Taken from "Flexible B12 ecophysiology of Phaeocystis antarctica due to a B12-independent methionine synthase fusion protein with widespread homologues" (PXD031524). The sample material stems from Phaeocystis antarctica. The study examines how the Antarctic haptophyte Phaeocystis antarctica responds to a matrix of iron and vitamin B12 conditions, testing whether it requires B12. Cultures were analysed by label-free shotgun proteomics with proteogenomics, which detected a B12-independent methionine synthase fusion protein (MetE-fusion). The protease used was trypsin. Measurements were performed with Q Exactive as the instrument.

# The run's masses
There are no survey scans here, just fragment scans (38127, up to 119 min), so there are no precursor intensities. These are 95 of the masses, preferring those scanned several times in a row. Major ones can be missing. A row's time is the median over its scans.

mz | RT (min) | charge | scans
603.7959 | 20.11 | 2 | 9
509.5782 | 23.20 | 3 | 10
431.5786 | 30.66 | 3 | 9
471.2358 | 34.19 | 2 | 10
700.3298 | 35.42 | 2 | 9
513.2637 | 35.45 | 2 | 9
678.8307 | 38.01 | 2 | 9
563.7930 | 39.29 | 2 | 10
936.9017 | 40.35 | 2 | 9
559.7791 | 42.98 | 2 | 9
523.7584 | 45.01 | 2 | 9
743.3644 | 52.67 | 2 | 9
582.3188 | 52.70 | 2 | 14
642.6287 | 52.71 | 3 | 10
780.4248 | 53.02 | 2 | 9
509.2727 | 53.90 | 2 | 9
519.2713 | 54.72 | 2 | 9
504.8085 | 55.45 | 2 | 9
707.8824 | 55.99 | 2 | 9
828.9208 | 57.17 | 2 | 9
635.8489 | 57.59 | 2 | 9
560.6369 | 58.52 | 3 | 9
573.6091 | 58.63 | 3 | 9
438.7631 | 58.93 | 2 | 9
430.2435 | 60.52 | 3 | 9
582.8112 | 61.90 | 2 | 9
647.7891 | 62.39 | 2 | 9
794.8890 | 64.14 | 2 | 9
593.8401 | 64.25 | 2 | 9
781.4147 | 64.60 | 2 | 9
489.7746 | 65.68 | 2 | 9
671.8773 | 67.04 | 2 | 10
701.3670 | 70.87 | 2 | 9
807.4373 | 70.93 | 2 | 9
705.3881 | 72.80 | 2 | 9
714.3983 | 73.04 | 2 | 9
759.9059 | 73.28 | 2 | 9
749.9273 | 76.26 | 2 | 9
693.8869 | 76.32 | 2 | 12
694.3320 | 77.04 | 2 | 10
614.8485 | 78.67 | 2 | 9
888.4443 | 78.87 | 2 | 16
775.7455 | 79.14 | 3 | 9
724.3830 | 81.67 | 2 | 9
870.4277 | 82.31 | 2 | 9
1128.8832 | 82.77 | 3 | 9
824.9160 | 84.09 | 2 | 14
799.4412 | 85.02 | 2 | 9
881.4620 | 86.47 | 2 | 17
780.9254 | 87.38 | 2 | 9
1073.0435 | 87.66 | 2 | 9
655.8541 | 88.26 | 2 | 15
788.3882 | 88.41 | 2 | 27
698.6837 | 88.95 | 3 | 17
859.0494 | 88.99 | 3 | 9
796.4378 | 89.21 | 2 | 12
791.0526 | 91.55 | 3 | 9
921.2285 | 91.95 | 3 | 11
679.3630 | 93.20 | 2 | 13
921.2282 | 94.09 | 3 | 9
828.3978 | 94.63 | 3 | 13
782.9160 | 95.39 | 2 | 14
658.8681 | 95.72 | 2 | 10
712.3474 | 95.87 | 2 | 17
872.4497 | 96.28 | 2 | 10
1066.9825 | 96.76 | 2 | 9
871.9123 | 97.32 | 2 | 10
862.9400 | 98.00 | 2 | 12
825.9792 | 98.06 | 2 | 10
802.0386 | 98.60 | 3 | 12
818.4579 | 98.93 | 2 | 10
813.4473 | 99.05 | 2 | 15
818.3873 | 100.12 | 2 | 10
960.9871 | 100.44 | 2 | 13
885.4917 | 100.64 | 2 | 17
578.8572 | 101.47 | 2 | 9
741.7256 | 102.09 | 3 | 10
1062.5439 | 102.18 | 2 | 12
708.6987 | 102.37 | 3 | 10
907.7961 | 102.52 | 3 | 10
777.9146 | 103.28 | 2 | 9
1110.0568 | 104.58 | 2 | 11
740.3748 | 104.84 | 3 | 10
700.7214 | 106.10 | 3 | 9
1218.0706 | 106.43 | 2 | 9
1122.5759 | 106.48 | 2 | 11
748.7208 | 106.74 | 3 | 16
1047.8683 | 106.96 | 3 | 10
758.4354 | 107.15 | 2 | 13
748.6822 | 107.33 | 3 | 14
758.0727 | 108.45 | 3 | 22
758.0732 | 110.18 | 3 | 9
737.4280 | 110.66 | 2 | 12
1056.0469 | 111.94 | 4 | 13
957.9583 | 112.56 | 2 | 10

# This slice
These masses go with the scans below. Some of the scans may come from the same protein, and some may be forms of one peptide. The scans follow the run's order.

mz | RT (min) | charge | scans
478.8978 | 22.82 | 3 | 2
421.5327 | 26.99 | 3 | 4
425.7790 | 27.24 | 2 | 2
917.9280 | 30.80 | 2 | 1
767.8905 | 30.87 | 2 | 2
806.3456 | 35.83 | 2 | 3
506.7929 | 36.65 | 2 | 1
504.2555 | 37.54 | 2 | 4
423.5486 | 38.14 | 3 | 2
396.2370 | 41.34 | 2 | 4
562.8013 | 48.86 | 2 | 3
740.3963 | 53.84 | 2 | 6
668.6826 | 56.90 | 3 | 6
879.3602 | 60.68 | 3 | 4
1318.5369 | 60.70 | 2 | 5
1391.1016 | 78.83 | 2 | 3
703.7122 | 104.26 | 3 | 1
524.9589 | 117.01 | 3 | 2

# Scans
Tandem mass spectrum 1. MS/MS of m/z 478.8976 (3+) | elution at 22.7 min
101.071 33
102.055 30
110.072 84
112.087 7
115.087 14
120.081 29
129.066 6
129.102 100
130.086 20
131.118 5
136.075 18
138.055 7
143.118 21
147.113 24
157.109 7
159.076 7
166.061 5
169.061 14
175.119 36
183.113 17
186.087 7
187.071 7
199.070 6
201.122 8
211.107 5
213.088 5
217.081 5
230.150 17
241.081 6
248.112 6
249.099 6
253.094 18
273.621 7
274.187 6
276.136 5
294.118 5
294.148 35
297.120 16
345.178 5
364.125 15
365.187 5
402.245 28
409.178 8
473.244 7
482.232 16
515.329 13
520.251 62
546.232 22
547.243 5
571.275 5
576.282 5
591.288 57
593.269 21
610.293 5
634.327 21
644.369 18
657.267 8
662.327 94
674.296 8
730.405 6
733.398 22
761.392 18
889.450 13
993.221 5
Peak identities:
101.071 → imm(Q)
110.072 → imm(H)
112.087 → imm(R-NH3)
120.081 → imm(F)
129.102 → y1-H2O
130.086 → y1-NH3
147.113 → y1
159.076 → internal-DA-CO
187.071 → internal-DA
199.070 → internal-TD-H2O
217.081 → internal-TD
230.150 → y2-CH4SO
253.094 → internal-HD
273.621 → y4²⁺
276.136 → y2-H2O
294.148 → y2
345.178 → y3-CH4SO
409.178 → y3
482.232 → y4-CH4SO
520.251 → b4
546.232 → y4
571.275 → b10²⁺
591.288 → b5
610.293 → y5-CH4SO
634.327 → a6
657.267 → y5-NH3
662.327 → b6
674.296 → y5
733.398 → a7
761.392 → b7
889.450 → b8
Candidates, best first: {"RFTDAAVQHDM(+15.99)K": 0.99}

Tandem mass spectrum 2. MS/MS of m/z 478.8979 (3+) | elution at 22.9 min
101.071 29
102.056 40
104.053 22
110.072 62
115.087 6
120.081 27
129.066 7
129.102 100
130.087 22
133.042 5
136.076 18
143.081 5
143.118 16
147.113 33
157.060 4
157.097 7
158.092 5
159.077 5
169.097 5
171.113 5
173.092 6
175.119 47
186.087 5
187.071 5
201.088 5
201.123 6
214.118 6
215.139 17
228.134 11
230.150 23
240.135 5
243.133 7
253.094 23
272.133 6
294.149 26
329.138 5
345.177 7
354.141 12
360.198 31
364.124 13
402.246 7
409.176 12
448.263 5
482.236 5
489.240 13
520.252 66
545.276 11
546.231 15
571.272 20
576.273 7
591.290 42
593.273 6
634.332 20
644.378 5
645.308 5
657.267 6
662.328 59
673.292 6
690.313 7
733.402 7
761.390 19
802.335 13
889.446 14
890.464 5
The same precursor as scan 1 and at about the same time. The peaks in common include that scan's b6, b7, b8, b10²⁺, y1, y2, y3 and y4.
Peak identities:
101.071 → imm(Q)
104.053 → imm(M)
110.072 → imm(H)
115.087 → internal-AA-CO
120.081 → imm(F)
129.102 → y1-H2O
130.087 → y1-NH3
143.081 → internal-AA
143.118 → internal-AV-CO
147.113 → y1
159.077 → internal-DA-CO
171.113 → internal-AV
187.071 → internal-DA
228.134 → internal-VQ
230.150 → y2-CH4SO
253.094 → internal-HD
294.149 → y2
329.138 → y5-NH3²⁺
345.177 → y3-CH4SO
409.176 → y3
482.236 → y4-CH4SO
520.252 → b4
546.231 → y4
571.272 → b10²⁺
591.290 → b5
634.332 → a6
657.267 → y5-NH3
662.328 → b6
733.402 → a7
761.390 → b7
889.446 → b8
Candidates, best first: {"RFTDAAVQHDM(+15.99)K": 0.99}

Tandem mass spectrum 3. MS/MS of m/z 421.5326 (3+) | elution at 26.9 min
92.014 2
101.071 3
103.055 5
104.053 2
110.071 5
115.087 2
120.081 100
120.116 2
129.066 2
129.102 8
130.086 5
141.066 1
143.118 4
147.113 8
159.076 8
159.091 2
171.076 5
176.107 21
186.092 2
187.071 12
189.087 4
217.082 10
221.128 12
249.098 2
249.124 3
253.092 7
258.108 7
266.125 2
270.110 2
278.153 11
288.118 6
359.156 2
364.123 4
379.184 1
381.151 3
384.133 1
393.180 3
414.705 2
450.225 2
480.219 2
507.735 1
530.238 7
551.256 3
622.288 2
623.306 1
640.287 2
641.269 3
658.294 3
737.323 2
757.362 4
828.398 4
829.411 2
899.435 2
Peak identities:
101.071 → imm(Q)
104.053 → imm(M)
110.071 → imm(H)
120.081 → imm(F)
129.102 → y1-H2O
130.086 → y1-NH3
147.113 → y1
159.076 → internal-DA-CO
187.071 → internal-DA
189.087 → internal-TD-CO
217.082 → internal-TD
221.128 → a2
249.124 → b2
253.092 → internal-HD
258.108 → internal-DAA
266.125 → internal-QH
270.110 → internal-TDA-H2O
278.153 → y2
288.118 → internal-TDA
359.156 → internal-TDAA
379.184 → y6²⁺
381.151 → internal-QHD
384.133 → internal-HDM
393.180 → y3
414.705 → y7²⁺
450.225 → y8²⁺
480.219 → internal-VQHD
507.735 → y9²⁺
530.238 → y4
640.287 → y5-H2O
641.269 → y5-NH3
658.294 → y5
757.362 → y6
828.398 → y7
899.435 → y8
Candidates, best first: {"FTDAAVQHDMK": 0.99}

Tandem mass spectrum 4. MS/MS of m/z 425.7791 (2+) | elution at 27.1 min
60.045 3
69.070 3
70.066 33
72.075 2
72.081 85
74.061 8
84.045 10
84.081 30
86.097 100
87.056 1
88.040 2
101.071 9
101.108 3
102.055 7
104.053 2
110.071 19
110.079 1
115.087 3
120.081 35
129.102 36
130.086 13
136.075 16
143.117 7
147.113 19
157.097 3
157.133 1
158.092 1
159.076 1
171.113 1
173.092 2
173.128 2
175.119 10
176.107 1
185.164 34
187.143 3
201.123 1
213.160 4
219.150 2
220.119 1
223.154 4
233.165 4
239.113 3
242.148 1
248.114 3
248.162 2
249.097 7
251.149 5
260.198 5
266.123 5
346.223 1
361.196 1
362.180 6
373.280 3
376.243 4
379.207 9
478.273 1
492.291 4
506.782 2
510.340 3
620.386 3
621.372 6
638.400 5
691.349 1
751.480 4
Peak identities:
72.081 → imm(V)
84.045 → imm(Q-NH3)
84.081 → imm(K-NH3)
86.097 → imm(L/I)
101.071 → imm(Q)
101.108 → imm(K)
110.071 → imm(H)
129.102 → y1-H2O
130.086 → y1-NH3
147.113 → y1
185.164 → a2
213.160 → b2
223.154 → internal-HL-CO
242.148 → internal-IQ
251.149 → internal-HL
260.198 → y2
266.123 → internal-QH
373.280 → y3
376.243 → y6²⁺
379.207 → internal-IQH
478.273 → b4
492.291 → internal-IQHL
510.340 → y4
621.372 → y5-NH3
638.400 → y5
751.480 → y6
Candidates, best first: {"VIQHLLK": 0.99}

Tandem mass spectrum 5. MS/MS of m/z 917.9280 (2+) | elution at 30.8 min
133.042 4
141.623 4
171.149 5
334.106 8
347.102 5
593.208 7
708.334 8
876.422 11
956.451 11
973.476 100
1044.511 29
Peak identities:
133.042 → imm(C(cam))
171.149 → a2
334.106 → internal-EGM(+15.99)
347.102 → internal-C(+57.02)EG
708.334 → y6
876.422 → y8
956.451 → y9-NH3
973.476 → y9
1044.511 → y10
Candidates, best first: {"VVC(+57.02)EGM(+15.99)VAPPATSNQMK": 0.90}

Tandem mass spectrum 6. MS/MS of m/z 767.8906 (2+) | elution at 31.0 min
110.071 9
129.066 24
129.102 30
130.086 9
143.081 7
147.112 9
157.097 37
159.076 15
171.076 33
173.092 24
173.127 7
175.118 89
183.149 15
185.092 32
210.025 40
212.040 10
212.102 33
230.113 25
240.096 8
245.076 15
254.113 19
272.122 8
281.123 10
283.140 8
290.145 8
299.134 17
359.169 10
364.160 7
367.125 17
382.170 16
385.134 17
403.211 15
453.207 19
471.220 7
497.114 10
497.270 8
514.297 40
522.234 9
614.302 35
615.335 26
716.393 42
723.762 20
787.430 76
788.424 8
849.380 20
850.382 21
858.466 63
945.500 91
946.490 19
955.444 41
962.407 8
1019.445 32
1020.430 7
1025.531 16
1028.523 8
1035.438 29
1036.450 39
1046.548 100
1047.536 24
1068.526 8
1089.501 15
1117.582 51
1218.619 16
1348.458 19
Peak identities:
129.066 → b2
143.081 → internal-AA
159.076 → internal-SA
173.092 → internal-AT
175.118 → y1
212.102 → b3-H2O
230.113 → b3
299.134 → b4-H2O
471.220 → b6-H2O
497.270 → y4-NH3
514.297 → y4
716.393 → y6
787.430 → y7
858.466 → y8
945.500 → y9
1046.548 → y10
1117.582 → y11
1218.619 → y12
Candidates, best first: {"GATSTATSAATTPLER": 0.99}

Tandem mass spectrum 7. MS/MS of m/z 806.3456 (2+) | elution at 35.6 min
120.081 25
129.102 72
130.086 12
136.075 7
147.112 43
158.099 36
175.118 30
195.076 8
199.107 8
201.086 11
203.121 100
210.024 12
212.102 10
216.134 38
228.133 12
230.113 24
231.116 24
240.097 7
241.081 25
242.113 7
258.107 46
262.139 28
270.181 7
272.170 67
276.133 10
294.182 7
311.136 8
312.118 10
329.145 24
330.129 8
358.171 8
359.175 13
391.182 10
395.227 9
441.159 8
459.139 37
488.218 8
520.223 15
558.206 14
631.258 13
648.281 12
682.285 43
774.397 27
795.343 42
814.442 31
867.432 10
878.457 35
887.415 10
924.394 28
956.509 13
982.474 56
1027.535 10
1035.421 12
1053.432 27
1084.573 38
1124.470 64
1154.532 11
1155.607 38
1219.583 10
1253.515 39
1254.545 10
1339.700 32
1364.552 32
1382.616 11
Peak identities:
120.081 → imm(F)
129.102 → y1-H2O
130.086 → y1-NH3
147.112 → y1
203.121 → a2
231.116 → b2
262.139 → y2
311.136 → internal-QEA-H2O
312.118 → internal-EAE-H2O
329.145 → internal-QEA
330.129 → internal-EAE
359.175 → b3
391.182 → y3
488.218 → b4
520.223 → y4
631.258 → y5-NH3
648.281 → y5
682.285 → y11-H2O²⁺
795.343 → y6
924.394 → y7
1035.421 → y8-H2O
1053.432 → y8
1124.470 → y9
1253.515 → y10
1364.552 → y11-NH3
Candidates, best first: {"MVQEAEEFQEEDK": 0.99}

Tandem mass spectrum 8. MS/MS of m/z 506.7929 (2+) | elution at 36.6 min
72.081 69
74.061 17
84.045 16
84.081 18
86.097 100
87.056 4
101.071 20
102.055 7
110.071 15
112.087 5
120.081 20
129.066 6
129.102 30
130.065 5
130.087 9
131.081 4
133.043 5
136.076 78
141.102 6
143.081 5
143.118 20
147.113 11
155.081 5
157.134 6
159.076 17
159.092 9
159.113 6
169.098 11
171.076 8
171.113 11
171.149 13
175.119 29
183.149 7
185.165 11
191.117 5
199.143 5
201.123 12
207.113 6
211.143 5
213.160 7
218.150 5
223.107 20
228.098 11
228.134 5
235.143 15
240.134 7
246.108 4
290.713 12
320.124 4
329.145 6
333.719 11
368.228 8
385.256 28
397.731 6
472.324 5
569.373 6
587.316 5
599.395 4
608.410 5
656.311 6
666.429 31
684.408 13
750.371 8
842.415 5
Peak identities:
74.061 → a1
86.097 → imm(L/I)
112.087 → imm(R-NH3)
131.081 → a2
159.076 → b2
175.119 → y1
228.098 → b3-H2O
246.108 → b3
329.145 → b4-H2O
333.719 → y6²⁺
368.228 → y3-NH3
385.256 → y3
569.373 → y5
666.429 → y6
Candidates, best first: {"TGSTPAIPLR": 0.99}

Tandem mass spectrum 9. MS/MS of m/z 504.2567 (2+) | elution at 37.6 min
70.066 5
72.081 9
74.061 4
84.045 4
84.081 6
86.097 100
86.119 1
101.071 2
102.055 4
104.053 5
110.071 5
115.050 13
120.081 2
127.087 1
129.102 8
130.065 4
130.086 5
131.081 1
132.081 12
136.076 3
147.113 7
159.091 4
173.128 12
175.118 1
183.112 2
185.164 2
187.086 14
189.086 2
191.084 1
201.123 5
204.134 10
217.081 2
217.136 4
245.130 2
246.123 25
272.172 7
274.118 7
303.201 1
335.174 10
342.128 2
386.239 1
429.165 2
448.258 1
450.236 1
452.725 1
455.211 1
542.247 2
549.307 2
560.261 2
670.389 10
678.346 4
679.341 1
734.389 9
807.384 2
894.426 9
Peak identities:
74.061 → imm(T)
84.045 → imm(E-H2O)
84.081 → imm(K-NH3)
86.097 → imm(L/I)
102.055 → imm(E)
104.053 → imm(M)
129.102 → y1-H2O
130.086 → y1-NH3
147.113 → y1
173.128 → a2
183.112 → b2-H2O
189.086 → internal-SE-CO
201.123 → b2
204.134 → y2
217.081 → internal-SE
217.136 → internal-LM-CO
245.130 → internal-LM
335.174 → y3
448.258 → y4
542.247 → b5-H2O
549.307 → y5
560.261 → b5
678.346 → y6
807.384 → y7
894.426 → y8
Candidates, best first: {"ISEETLMGK": 0.99}

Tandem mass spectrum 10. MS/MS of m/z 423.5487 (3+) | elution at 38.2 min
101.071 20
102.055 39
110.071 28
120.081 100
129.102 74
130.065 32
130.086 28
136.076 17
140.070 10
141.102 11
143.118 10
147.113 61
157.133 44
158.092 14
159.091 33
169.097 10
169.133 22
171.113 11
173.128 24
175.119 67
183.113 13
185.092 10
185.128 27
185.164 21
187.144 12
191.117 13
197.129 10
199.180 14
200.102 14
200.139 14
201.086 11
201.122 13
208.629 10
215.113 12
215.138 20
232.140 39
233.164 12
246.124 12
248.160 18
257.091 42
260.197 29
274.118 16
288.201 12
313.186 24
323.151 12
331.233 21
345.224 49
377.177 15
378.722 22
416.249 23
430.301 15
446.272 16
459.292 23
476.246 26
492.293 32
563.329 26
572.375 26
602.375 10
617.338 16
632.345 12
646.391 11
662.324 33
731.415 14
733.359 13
Peak identities:
102.055 → imm(E)
120.081 → imm(F)
158.092 → y1-NH3
175.119 → y1
215.113 → y2-NH3
232.140 → y2
345.224 → y3
492.293 → y4
563.329 → y5
Candidates, best first: {"M(+15.99)KETAEAFLGR": 0.98}

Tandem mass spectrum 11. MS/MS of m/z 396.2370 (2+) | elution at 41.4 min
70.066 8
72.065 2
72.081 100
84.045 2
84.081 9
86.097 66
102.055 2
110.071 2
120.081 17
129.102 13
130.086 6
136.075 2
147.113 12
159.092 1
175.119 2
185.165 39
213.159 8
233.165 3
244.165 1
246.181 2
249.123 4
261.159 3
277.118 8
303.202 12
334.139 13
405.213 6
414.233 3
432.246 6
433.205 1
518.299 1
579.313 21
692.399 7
Peak identities:
72.081 → imm(V)
84.045 → imm(E-H2O)
84.081 → imm(K-NH3)
86.097 → imm(L/I)
102.055 → imm(E)
120.081 → imm(F)
129.102 → y1-H2O
130.086 → y1-NH3
147.113 → y1
185.165 → a2
213.159 → b2
233.165 → internal-LF-CO
246.181 → y2
249.123 → internal-FE-CO
261.159 → internal-LF
277.118 → internal-FE
303.202 → y3
334.139 → internal-FEG
414.233 → y4-H2O
432.246 → y4
433.205 → internal-FEGV
579.313 → y5
692.399 → y6
Candidates, best first: {"VLFEGVK": 0.99}

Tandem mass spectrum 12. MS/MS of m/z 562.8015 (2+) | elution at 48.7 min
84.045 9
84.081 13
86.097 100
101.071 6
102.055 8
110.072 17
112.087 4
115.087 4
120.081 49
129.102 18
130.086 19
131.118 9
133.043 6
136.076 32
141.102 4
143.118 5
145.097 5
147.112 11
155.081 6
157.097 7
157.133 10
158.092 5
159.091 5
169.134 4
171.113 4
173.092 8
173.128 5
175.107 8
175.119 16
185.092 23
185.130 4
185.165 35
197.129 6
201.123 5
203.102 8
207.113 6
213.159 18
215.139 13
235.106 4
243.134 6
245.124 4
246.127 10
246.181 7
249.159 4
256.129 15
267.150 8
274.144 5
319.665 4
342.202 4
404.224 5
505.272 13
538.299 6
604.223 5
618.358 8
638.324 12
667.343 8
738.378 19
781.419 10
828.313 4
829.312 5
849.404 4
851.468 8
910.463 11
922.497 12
Peak identities:
84.045 → imm(E-H2O)
86.097 → imm(L/I)
102.055 → imm(E)
112.087 → imm(R-NH3)
136.076 → imm(Y)
158.092 → y1-NH3
175.107 → a2
175.119 → y1
185.092 → b2-H2O
203.102 → b2
245.124 → y2-NH3
256.129 → b3-H2O
274.144 → b3
538.299 → y4
667.343 → y5
738.378 → y6
851.468 → y7
922.497 → y8
Candidates, best first: {"TTAIAELYSR": 0.99}

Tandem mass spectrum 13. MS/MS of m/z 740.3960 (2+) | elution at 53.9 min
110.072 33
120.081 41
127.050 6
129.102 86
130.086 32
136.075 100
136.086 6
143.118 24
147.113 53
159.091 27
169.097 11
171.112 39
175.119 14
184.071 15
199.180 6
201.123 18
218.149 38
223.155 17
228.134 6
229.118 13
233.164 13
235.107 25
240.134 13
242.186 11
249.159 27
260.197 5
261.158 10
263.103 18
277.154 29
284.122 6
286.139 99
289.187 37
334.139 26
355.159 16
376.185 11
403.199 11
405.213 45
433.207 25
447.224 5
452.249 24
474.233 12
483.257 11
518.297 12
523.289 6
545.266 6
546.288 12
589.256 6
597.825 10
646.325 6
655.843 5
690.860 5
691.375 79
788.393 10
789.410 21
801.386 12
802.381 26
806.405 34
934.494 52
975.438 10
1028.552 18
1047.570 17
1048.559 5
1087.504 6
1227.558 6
Peak identities:
120.081 → imm(F)
129.102 → y1-H2O
130.086 → y1-NH3
136.075 → imm(Y)
143.118 → a2
147.113 → y1
169.097 → internal-PA
171.112 → b2
201.123 → y2-NH3
218.149 → y2
233.164 → internal-FI-CO
235.107 → internal-AY
240.134 → internal-PAA
242.186 → internal-IK
261.158 → internal-FI
263.103 → internal-DF
284.122 → internal-DPA
286.139 → b3
289.187 → y3
334.139 → internal-ADF
355.159 → internal-DPAA
376.185 → internal-DFI
403.199 → internal-PAAY
405.213 → a4
433.207 → b4
447.224 → internal-ADFI
452.249 → y4
474.233 → internal-PAAYA
518.297 → a5
523.289 → y5
546.288 → b5
597.825 → y11²⁺
690.860 → y13²⁺
691.375 → y7
788.393 → y8-H2O
789.410 → b7
806.405 → y8
934.494 → y9
1047.570 → y10
Candidates, best first: {"VADFIKDPAAYAAK": 0.99}

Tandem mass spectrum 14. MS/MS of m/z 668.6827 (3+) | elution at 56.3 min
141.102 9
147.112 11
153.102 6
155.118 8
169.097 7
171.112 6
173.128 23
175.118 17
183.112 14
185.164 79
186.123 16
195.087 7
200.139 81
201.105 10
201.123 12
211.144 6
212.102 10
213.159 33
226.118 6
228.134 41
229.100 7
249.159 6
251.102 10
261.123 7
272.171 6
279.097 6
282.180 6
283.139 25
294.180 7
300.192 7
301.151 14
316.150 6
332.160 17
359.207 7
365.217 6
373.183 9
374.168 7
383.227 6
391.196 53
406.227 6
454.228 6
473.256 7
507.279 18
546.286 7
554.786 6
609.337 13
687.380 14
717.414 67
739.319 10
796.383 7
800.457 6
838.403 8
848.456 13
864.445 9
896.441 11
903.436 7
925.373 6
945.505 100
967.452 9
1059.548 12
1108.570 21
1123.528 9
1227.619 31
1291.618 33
Peak identities:
147.112 → y1
185.164 → a2
213.159 → b2
261.123 → y5-H2O²⁺
282.180 → b3-H2O
300.192 → b3
301.151 → internal-DGK
316.150 → internal-SID
454.228 → internal-PNIE
546.286 → y6-CH4SO
796.383 → y15²⁺
838.403 → y8
864.445 → y17-CH4SO²⁺
896.441 → y17²⁺
903.436 → y9-CH4SO
1227.619 → y12-CH4SO
1291.618 → y12
Candidates, best first: {"LVSIDGKPNIEVEAM(+15.99)GSTK": 0.90}

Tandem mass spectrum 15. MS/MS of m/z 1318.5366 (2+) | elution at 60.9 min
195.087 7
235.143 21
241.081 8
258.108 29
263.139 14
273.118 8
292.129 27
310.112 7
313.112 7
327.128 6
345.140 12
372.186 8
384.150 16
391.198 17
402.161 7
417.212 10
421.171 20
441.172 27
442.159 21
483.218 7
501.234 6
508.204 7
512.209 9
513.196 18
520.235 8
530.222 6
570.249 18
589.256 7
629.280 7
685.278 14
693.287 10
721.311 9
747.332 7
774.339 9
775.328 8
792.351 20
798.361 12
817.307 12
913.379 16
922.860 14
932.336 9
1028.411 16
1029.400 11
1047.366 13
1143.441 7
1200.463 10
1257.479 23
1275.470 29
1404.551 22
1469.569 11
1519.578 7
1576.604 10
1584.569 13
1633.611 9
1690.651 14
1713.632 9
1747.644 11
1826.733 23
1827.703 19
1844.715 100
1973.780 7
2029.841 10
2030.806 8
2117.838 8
Peak identities:
195.087 → internal-GH
235.143 → a2
258.108 → internal-QE
263.139 → b2
273.118 → internal-SGGA
292.129 → internal-YQ
310.112 → internal-DGH
327.128 → internal-QES-H2O
345.140 → internal-QES
391.198 → b3
402.161 → internal-QESG
421.171 → internal-YQE
441.172 → internal-PGGGGD
508.204 → internal-YQES
520.235 → b4
570.249 → y5
589.256 → b5-H2O
685.278 → y6
721.311 → b7
774.339 → b8-H2O
775.328 → b8-NH3
792.351 → b8
798.361 → y7
817.307 → y16²⁺
913.379 → y8
922.860 → y19²⁺
1028.411 → y9
1143.441 → y10
1200.463 → y11
1257.479 → y12
1404.551 → y13
1519.578 → y14
1576.604 → y15
1633.611 → y16
1690.651 → y17
1747.644 → y18
1844.715 → y19
Candidates, best first: {"VYQESGGAPGGGGDFGGDDDLDGHDEL": 0.99}

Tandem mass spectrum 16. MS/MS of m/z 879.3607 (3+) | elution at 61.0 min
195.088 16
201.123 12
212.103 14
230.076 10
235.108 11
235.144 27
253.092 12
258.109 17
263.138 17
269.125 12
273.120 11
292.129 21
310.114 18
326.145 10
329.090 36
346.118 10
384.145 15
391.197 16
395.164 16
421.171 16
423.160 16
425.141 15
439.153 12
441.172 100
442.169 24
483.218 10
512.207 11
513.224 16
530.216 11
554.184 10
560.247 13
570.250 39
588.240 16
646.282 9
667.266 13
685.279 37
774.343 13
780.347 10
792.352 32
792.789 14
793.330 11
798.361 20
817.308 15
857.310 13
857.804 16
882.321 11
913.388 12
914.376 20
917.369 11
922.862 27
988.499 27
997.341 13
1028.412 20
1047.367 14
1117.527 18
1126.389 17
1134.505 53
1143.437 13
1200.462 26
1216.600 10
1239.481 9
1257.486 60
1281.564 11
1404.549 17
The same neutral mass as scan 15, in a different charge state and at about the same time. Shared peaks include scan 15's y8, y9, y10, y11, y12, y13, y16²⁺ and y19²⁺.
Peak identities:
212.103 → internal-PGG
230.076 → internal-GGD
235.144 → a2
263.138 → b2
269.125 → internal-PGGG
273.120 → internal-SGGA
310.114 → internal-DGH
326.145 → internal-PGGGG
391.197 → b3
421.171 → internal-YQE
425.141 → internal-DGHD
439.153 → internal-GHDE
441.172 → internal-PGGGGD
513.224 → y4
570.250 → y5
646.282 → b6-H2O
667.266 → y6-H2O
685.279 → y6
774.343 → b8-H2O
780.347 → y7-H2O
792.352 → b8
798.361 → y7
817.308 → y16²⁺
913.388 → y8
922.862 → y19²⁺
1028.412 → y9
1143.437 → y10
1200.462 → y11
1239.481 → y12-H2O
1257.486 → y12
1404.549 → y13
Candidates, best first: {"VYQESGGAPGGGGDFGGDDDLDGHDEL": 0.99}

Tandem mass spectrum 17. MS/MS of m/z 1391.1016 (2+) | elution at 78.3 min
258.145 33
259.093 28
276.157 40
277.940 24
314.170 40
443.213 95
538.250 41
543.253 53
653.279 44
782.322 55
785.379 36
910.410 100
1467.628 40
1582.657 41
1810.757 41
Peak identities:
258.145 → y2-H2O
259.093 → internal-EE
276.157 → y2
314.170 → b3
443.213 → b4
538.250 → y4
653.279 → y5
782.322 → y6
785.379 → b7
910.410 → y7
1467.628 → y12
1582.657 → y13
1810.757 → y15
Candidates, best first: {"ALEEVNEWLDDNQDAEKEDFDEK": 0.99}

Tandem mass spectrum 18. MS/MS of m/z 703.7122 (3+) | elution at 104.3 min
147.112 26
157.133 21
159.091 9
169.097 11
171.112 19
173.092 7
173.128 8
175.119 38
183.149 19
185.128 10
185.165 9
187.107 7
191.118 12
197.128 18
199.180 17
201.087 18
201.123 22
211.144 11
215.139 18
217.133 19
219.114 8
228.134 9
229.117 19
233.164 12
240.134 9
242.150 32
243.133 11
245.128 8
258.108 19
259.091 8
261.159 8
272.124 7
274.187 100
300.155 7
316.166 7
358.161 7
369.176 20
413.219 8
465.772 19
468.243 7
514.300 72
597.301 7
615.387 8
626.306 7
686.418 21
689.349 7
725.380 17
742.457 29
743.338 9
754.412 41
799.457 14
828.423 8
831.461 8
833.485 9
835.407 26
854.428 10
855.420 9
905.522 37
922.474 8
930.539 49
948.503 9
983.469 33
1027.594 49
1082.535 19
Peak identities:
157.133 → internal-AL-CO
169.097 → b3-H2O²⁺
173.092 → internal-AE-CO
175.119 → y1
185.128 → internal-AL
191.118 → internal-FA-CO
197.128 → internal-VP
201.087 → internal-AE
201.123 → internal-EV-CO
217.133 → internal-PF-CO
219.114 → internal-FA
229.117 → internal-EV
240.134 → b2-H2O
245.128 → internal-PF
259.091 → internal-EE
272.124 → internal-AAE
274.187 → y2
300.155 → internal-AEV
316.166 → internal-PFA
358.161 → internal-EVE
369.176 → internal-EPAA
413.219 → internal-PPFA
465.772 → y8²⁺
468.243 → internal-PAAEV
514.300 → y9²⁺
615.387 → y5
626.306 → b6
686.418 → y6
725.380 → b7
833.485 → y7
854.428 → b8
930.539 → y8
983.469 → b9
1027.594 → y9
1082.535 → b10
Candidates, best first: {"KEPAAEVEEVPPFALLDVR": 0.99}

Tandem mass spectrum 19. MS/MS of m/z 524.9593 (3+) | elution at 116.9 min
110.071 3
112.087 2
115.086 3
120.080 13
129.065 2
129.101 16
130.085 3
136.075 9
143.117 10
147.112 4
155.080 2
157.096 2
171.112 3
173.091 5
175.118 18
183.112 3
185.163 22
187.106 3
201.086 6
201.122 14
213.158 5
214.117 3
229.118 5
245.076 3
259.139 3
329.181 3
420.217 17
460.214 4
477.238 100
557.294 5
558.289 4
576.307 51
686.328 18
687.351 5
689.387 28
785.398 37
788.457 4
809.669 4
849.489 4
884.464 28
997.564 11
Peak identities:
112.087 → imm(R-NH3)
129.101 → internal-VG-CO
157.096 → internal-VG
173.091 → internal-AE-CO
175.118 → y1
183.112 → b2-NH3
185.163 → internal-VL-CO
201.086 → internal-AE
201.122 → internal-ID-CO
213.158 → internal-VL
214.117 → internal-VGG
229.118 → internal-ID
245.076 → internal-DE
259.139 → y2-NH3
329.181 → b3
420.217 → y4
460.214 → y5-NH3
477.238 → y5
557.294 → b5
558.289 → y6-H2O
576.307 → y6
686.328 → b6
689.387 → y7
785.398 → b7
788.457 → y8
884.464 → b8
997.564 → b9
Candidates, best first: {"KAEIDEVVLVGGSTR": 0.99}

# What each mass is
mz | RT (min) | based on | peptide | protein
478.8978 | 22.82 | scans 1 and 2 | RFTDAAVQHDM(+15.99)K | Uncharacterized protein (A0A7S0EII7)
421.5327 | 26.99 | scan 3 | FTDAAVQHDMK | Uncharacterized protein (A0A7S0EII7)
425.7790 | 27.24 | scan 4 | VIQHLLK | Uncharacterized protein (A0A7S0EII7)
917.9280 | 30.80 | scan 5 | VVC(+57.02)EGM(+15.99)VAPPATSNQMK | tRNA-binding domain-containing protein (A0A7S0HC01)
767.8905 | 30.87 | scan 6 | GATSTATSAATTPLER | Uncharacterized protein (A0A7S0EKJ9)
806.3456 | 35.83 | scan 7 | MVQEAEEFQEEDK | Uncharacterized protein (A0A7S0EII7)
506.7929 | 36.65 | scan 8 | TGSTPAIPLR | Uncharacterized protein (A0A7S0EKJ9)
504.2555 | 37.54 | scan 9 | ISEETLMGK | 60S acidic ribosomal protein P0 (A0A7S0E6J0)
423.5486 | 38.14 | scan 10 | M(+15.99)KETAEAFLGR | Uncharacterized protein (A0A7S0EII7)
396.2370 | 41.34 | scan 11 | VLFEGVK | 60S acidic ribosomal protein P0 (A0A7S0E6J0)
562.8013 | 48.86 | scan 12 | TTAIAELYSR | Tubulin/FtsZ 2-layer sandwich domain-containing protein (A0A7S0HDG0)
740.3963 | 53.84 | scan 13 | VADFIKDPAAYAAK | 60S acidic ribosomal protein P0 (A0A7S0E6J0)
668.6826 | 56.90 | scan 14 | LVSIDGKPNIEVEAM(+15.99)GSTK | Uncharacterized protein (A0A7S0EII7)
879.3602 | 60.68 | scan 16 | VYQESGGAPGGGGDFGGDDDLDGHDEL | Uncharacterized protein (A0A7S0EII7)
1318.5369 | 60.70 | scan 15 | VYQESGGAPGGGGDFGGDDDLDGHDEL | Uncharacterized protein (A0A7S0EII7)
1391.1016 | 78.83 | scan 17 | ALEEVNEWLDDNQDAEKEDFDEK | Uncharacterized protein (A0A7S0EII7)
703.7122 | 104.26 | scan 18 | KEPAAEVEEVPPFALLDVR | tRNA-binding domain-containing protein (A0A7S0HC01)
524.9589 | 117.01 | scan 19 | KAEIDEVVLVGGSTR | Uncharacterized protein (A0A7S0EII7)

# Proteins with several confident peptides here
- Scans 1, 2, 3, 4, 7, 10, 14, 15, 16, 17 and 19: 9 peptides of Uncharacterized protein (PANT1444_LOCUS8548, A0A7S0EII7). These scans cover residues 118-129, 135-153, 168-178, 277-283, 368-382, 558-570, 615-637 and 652-678 of its 678 residues.
- Scans 5 and 18: 2 peptides of tRNA-binding domain-containing protein (PANT1444_LOCUS1034, A0A7S0HC01). These scans cover residues 62-80 and 182-198 of its 241 residues.
- Scans 6 and 8: 2 peptides of Uncharacterized protein (PANT1444_LOCUS9349, A0A7S0EKJ9). These scans cover residues 23-38 and 153-162 of its 310 residues.
- Scans 9, 11 and 13: 3 peptides of 60S acidic ribosomal protein P0 (PANT1444_LOCUS3952, A0A7S0E6J0). These scans cover residues 159-165, 204-212 and 264-277 of its 298 residues.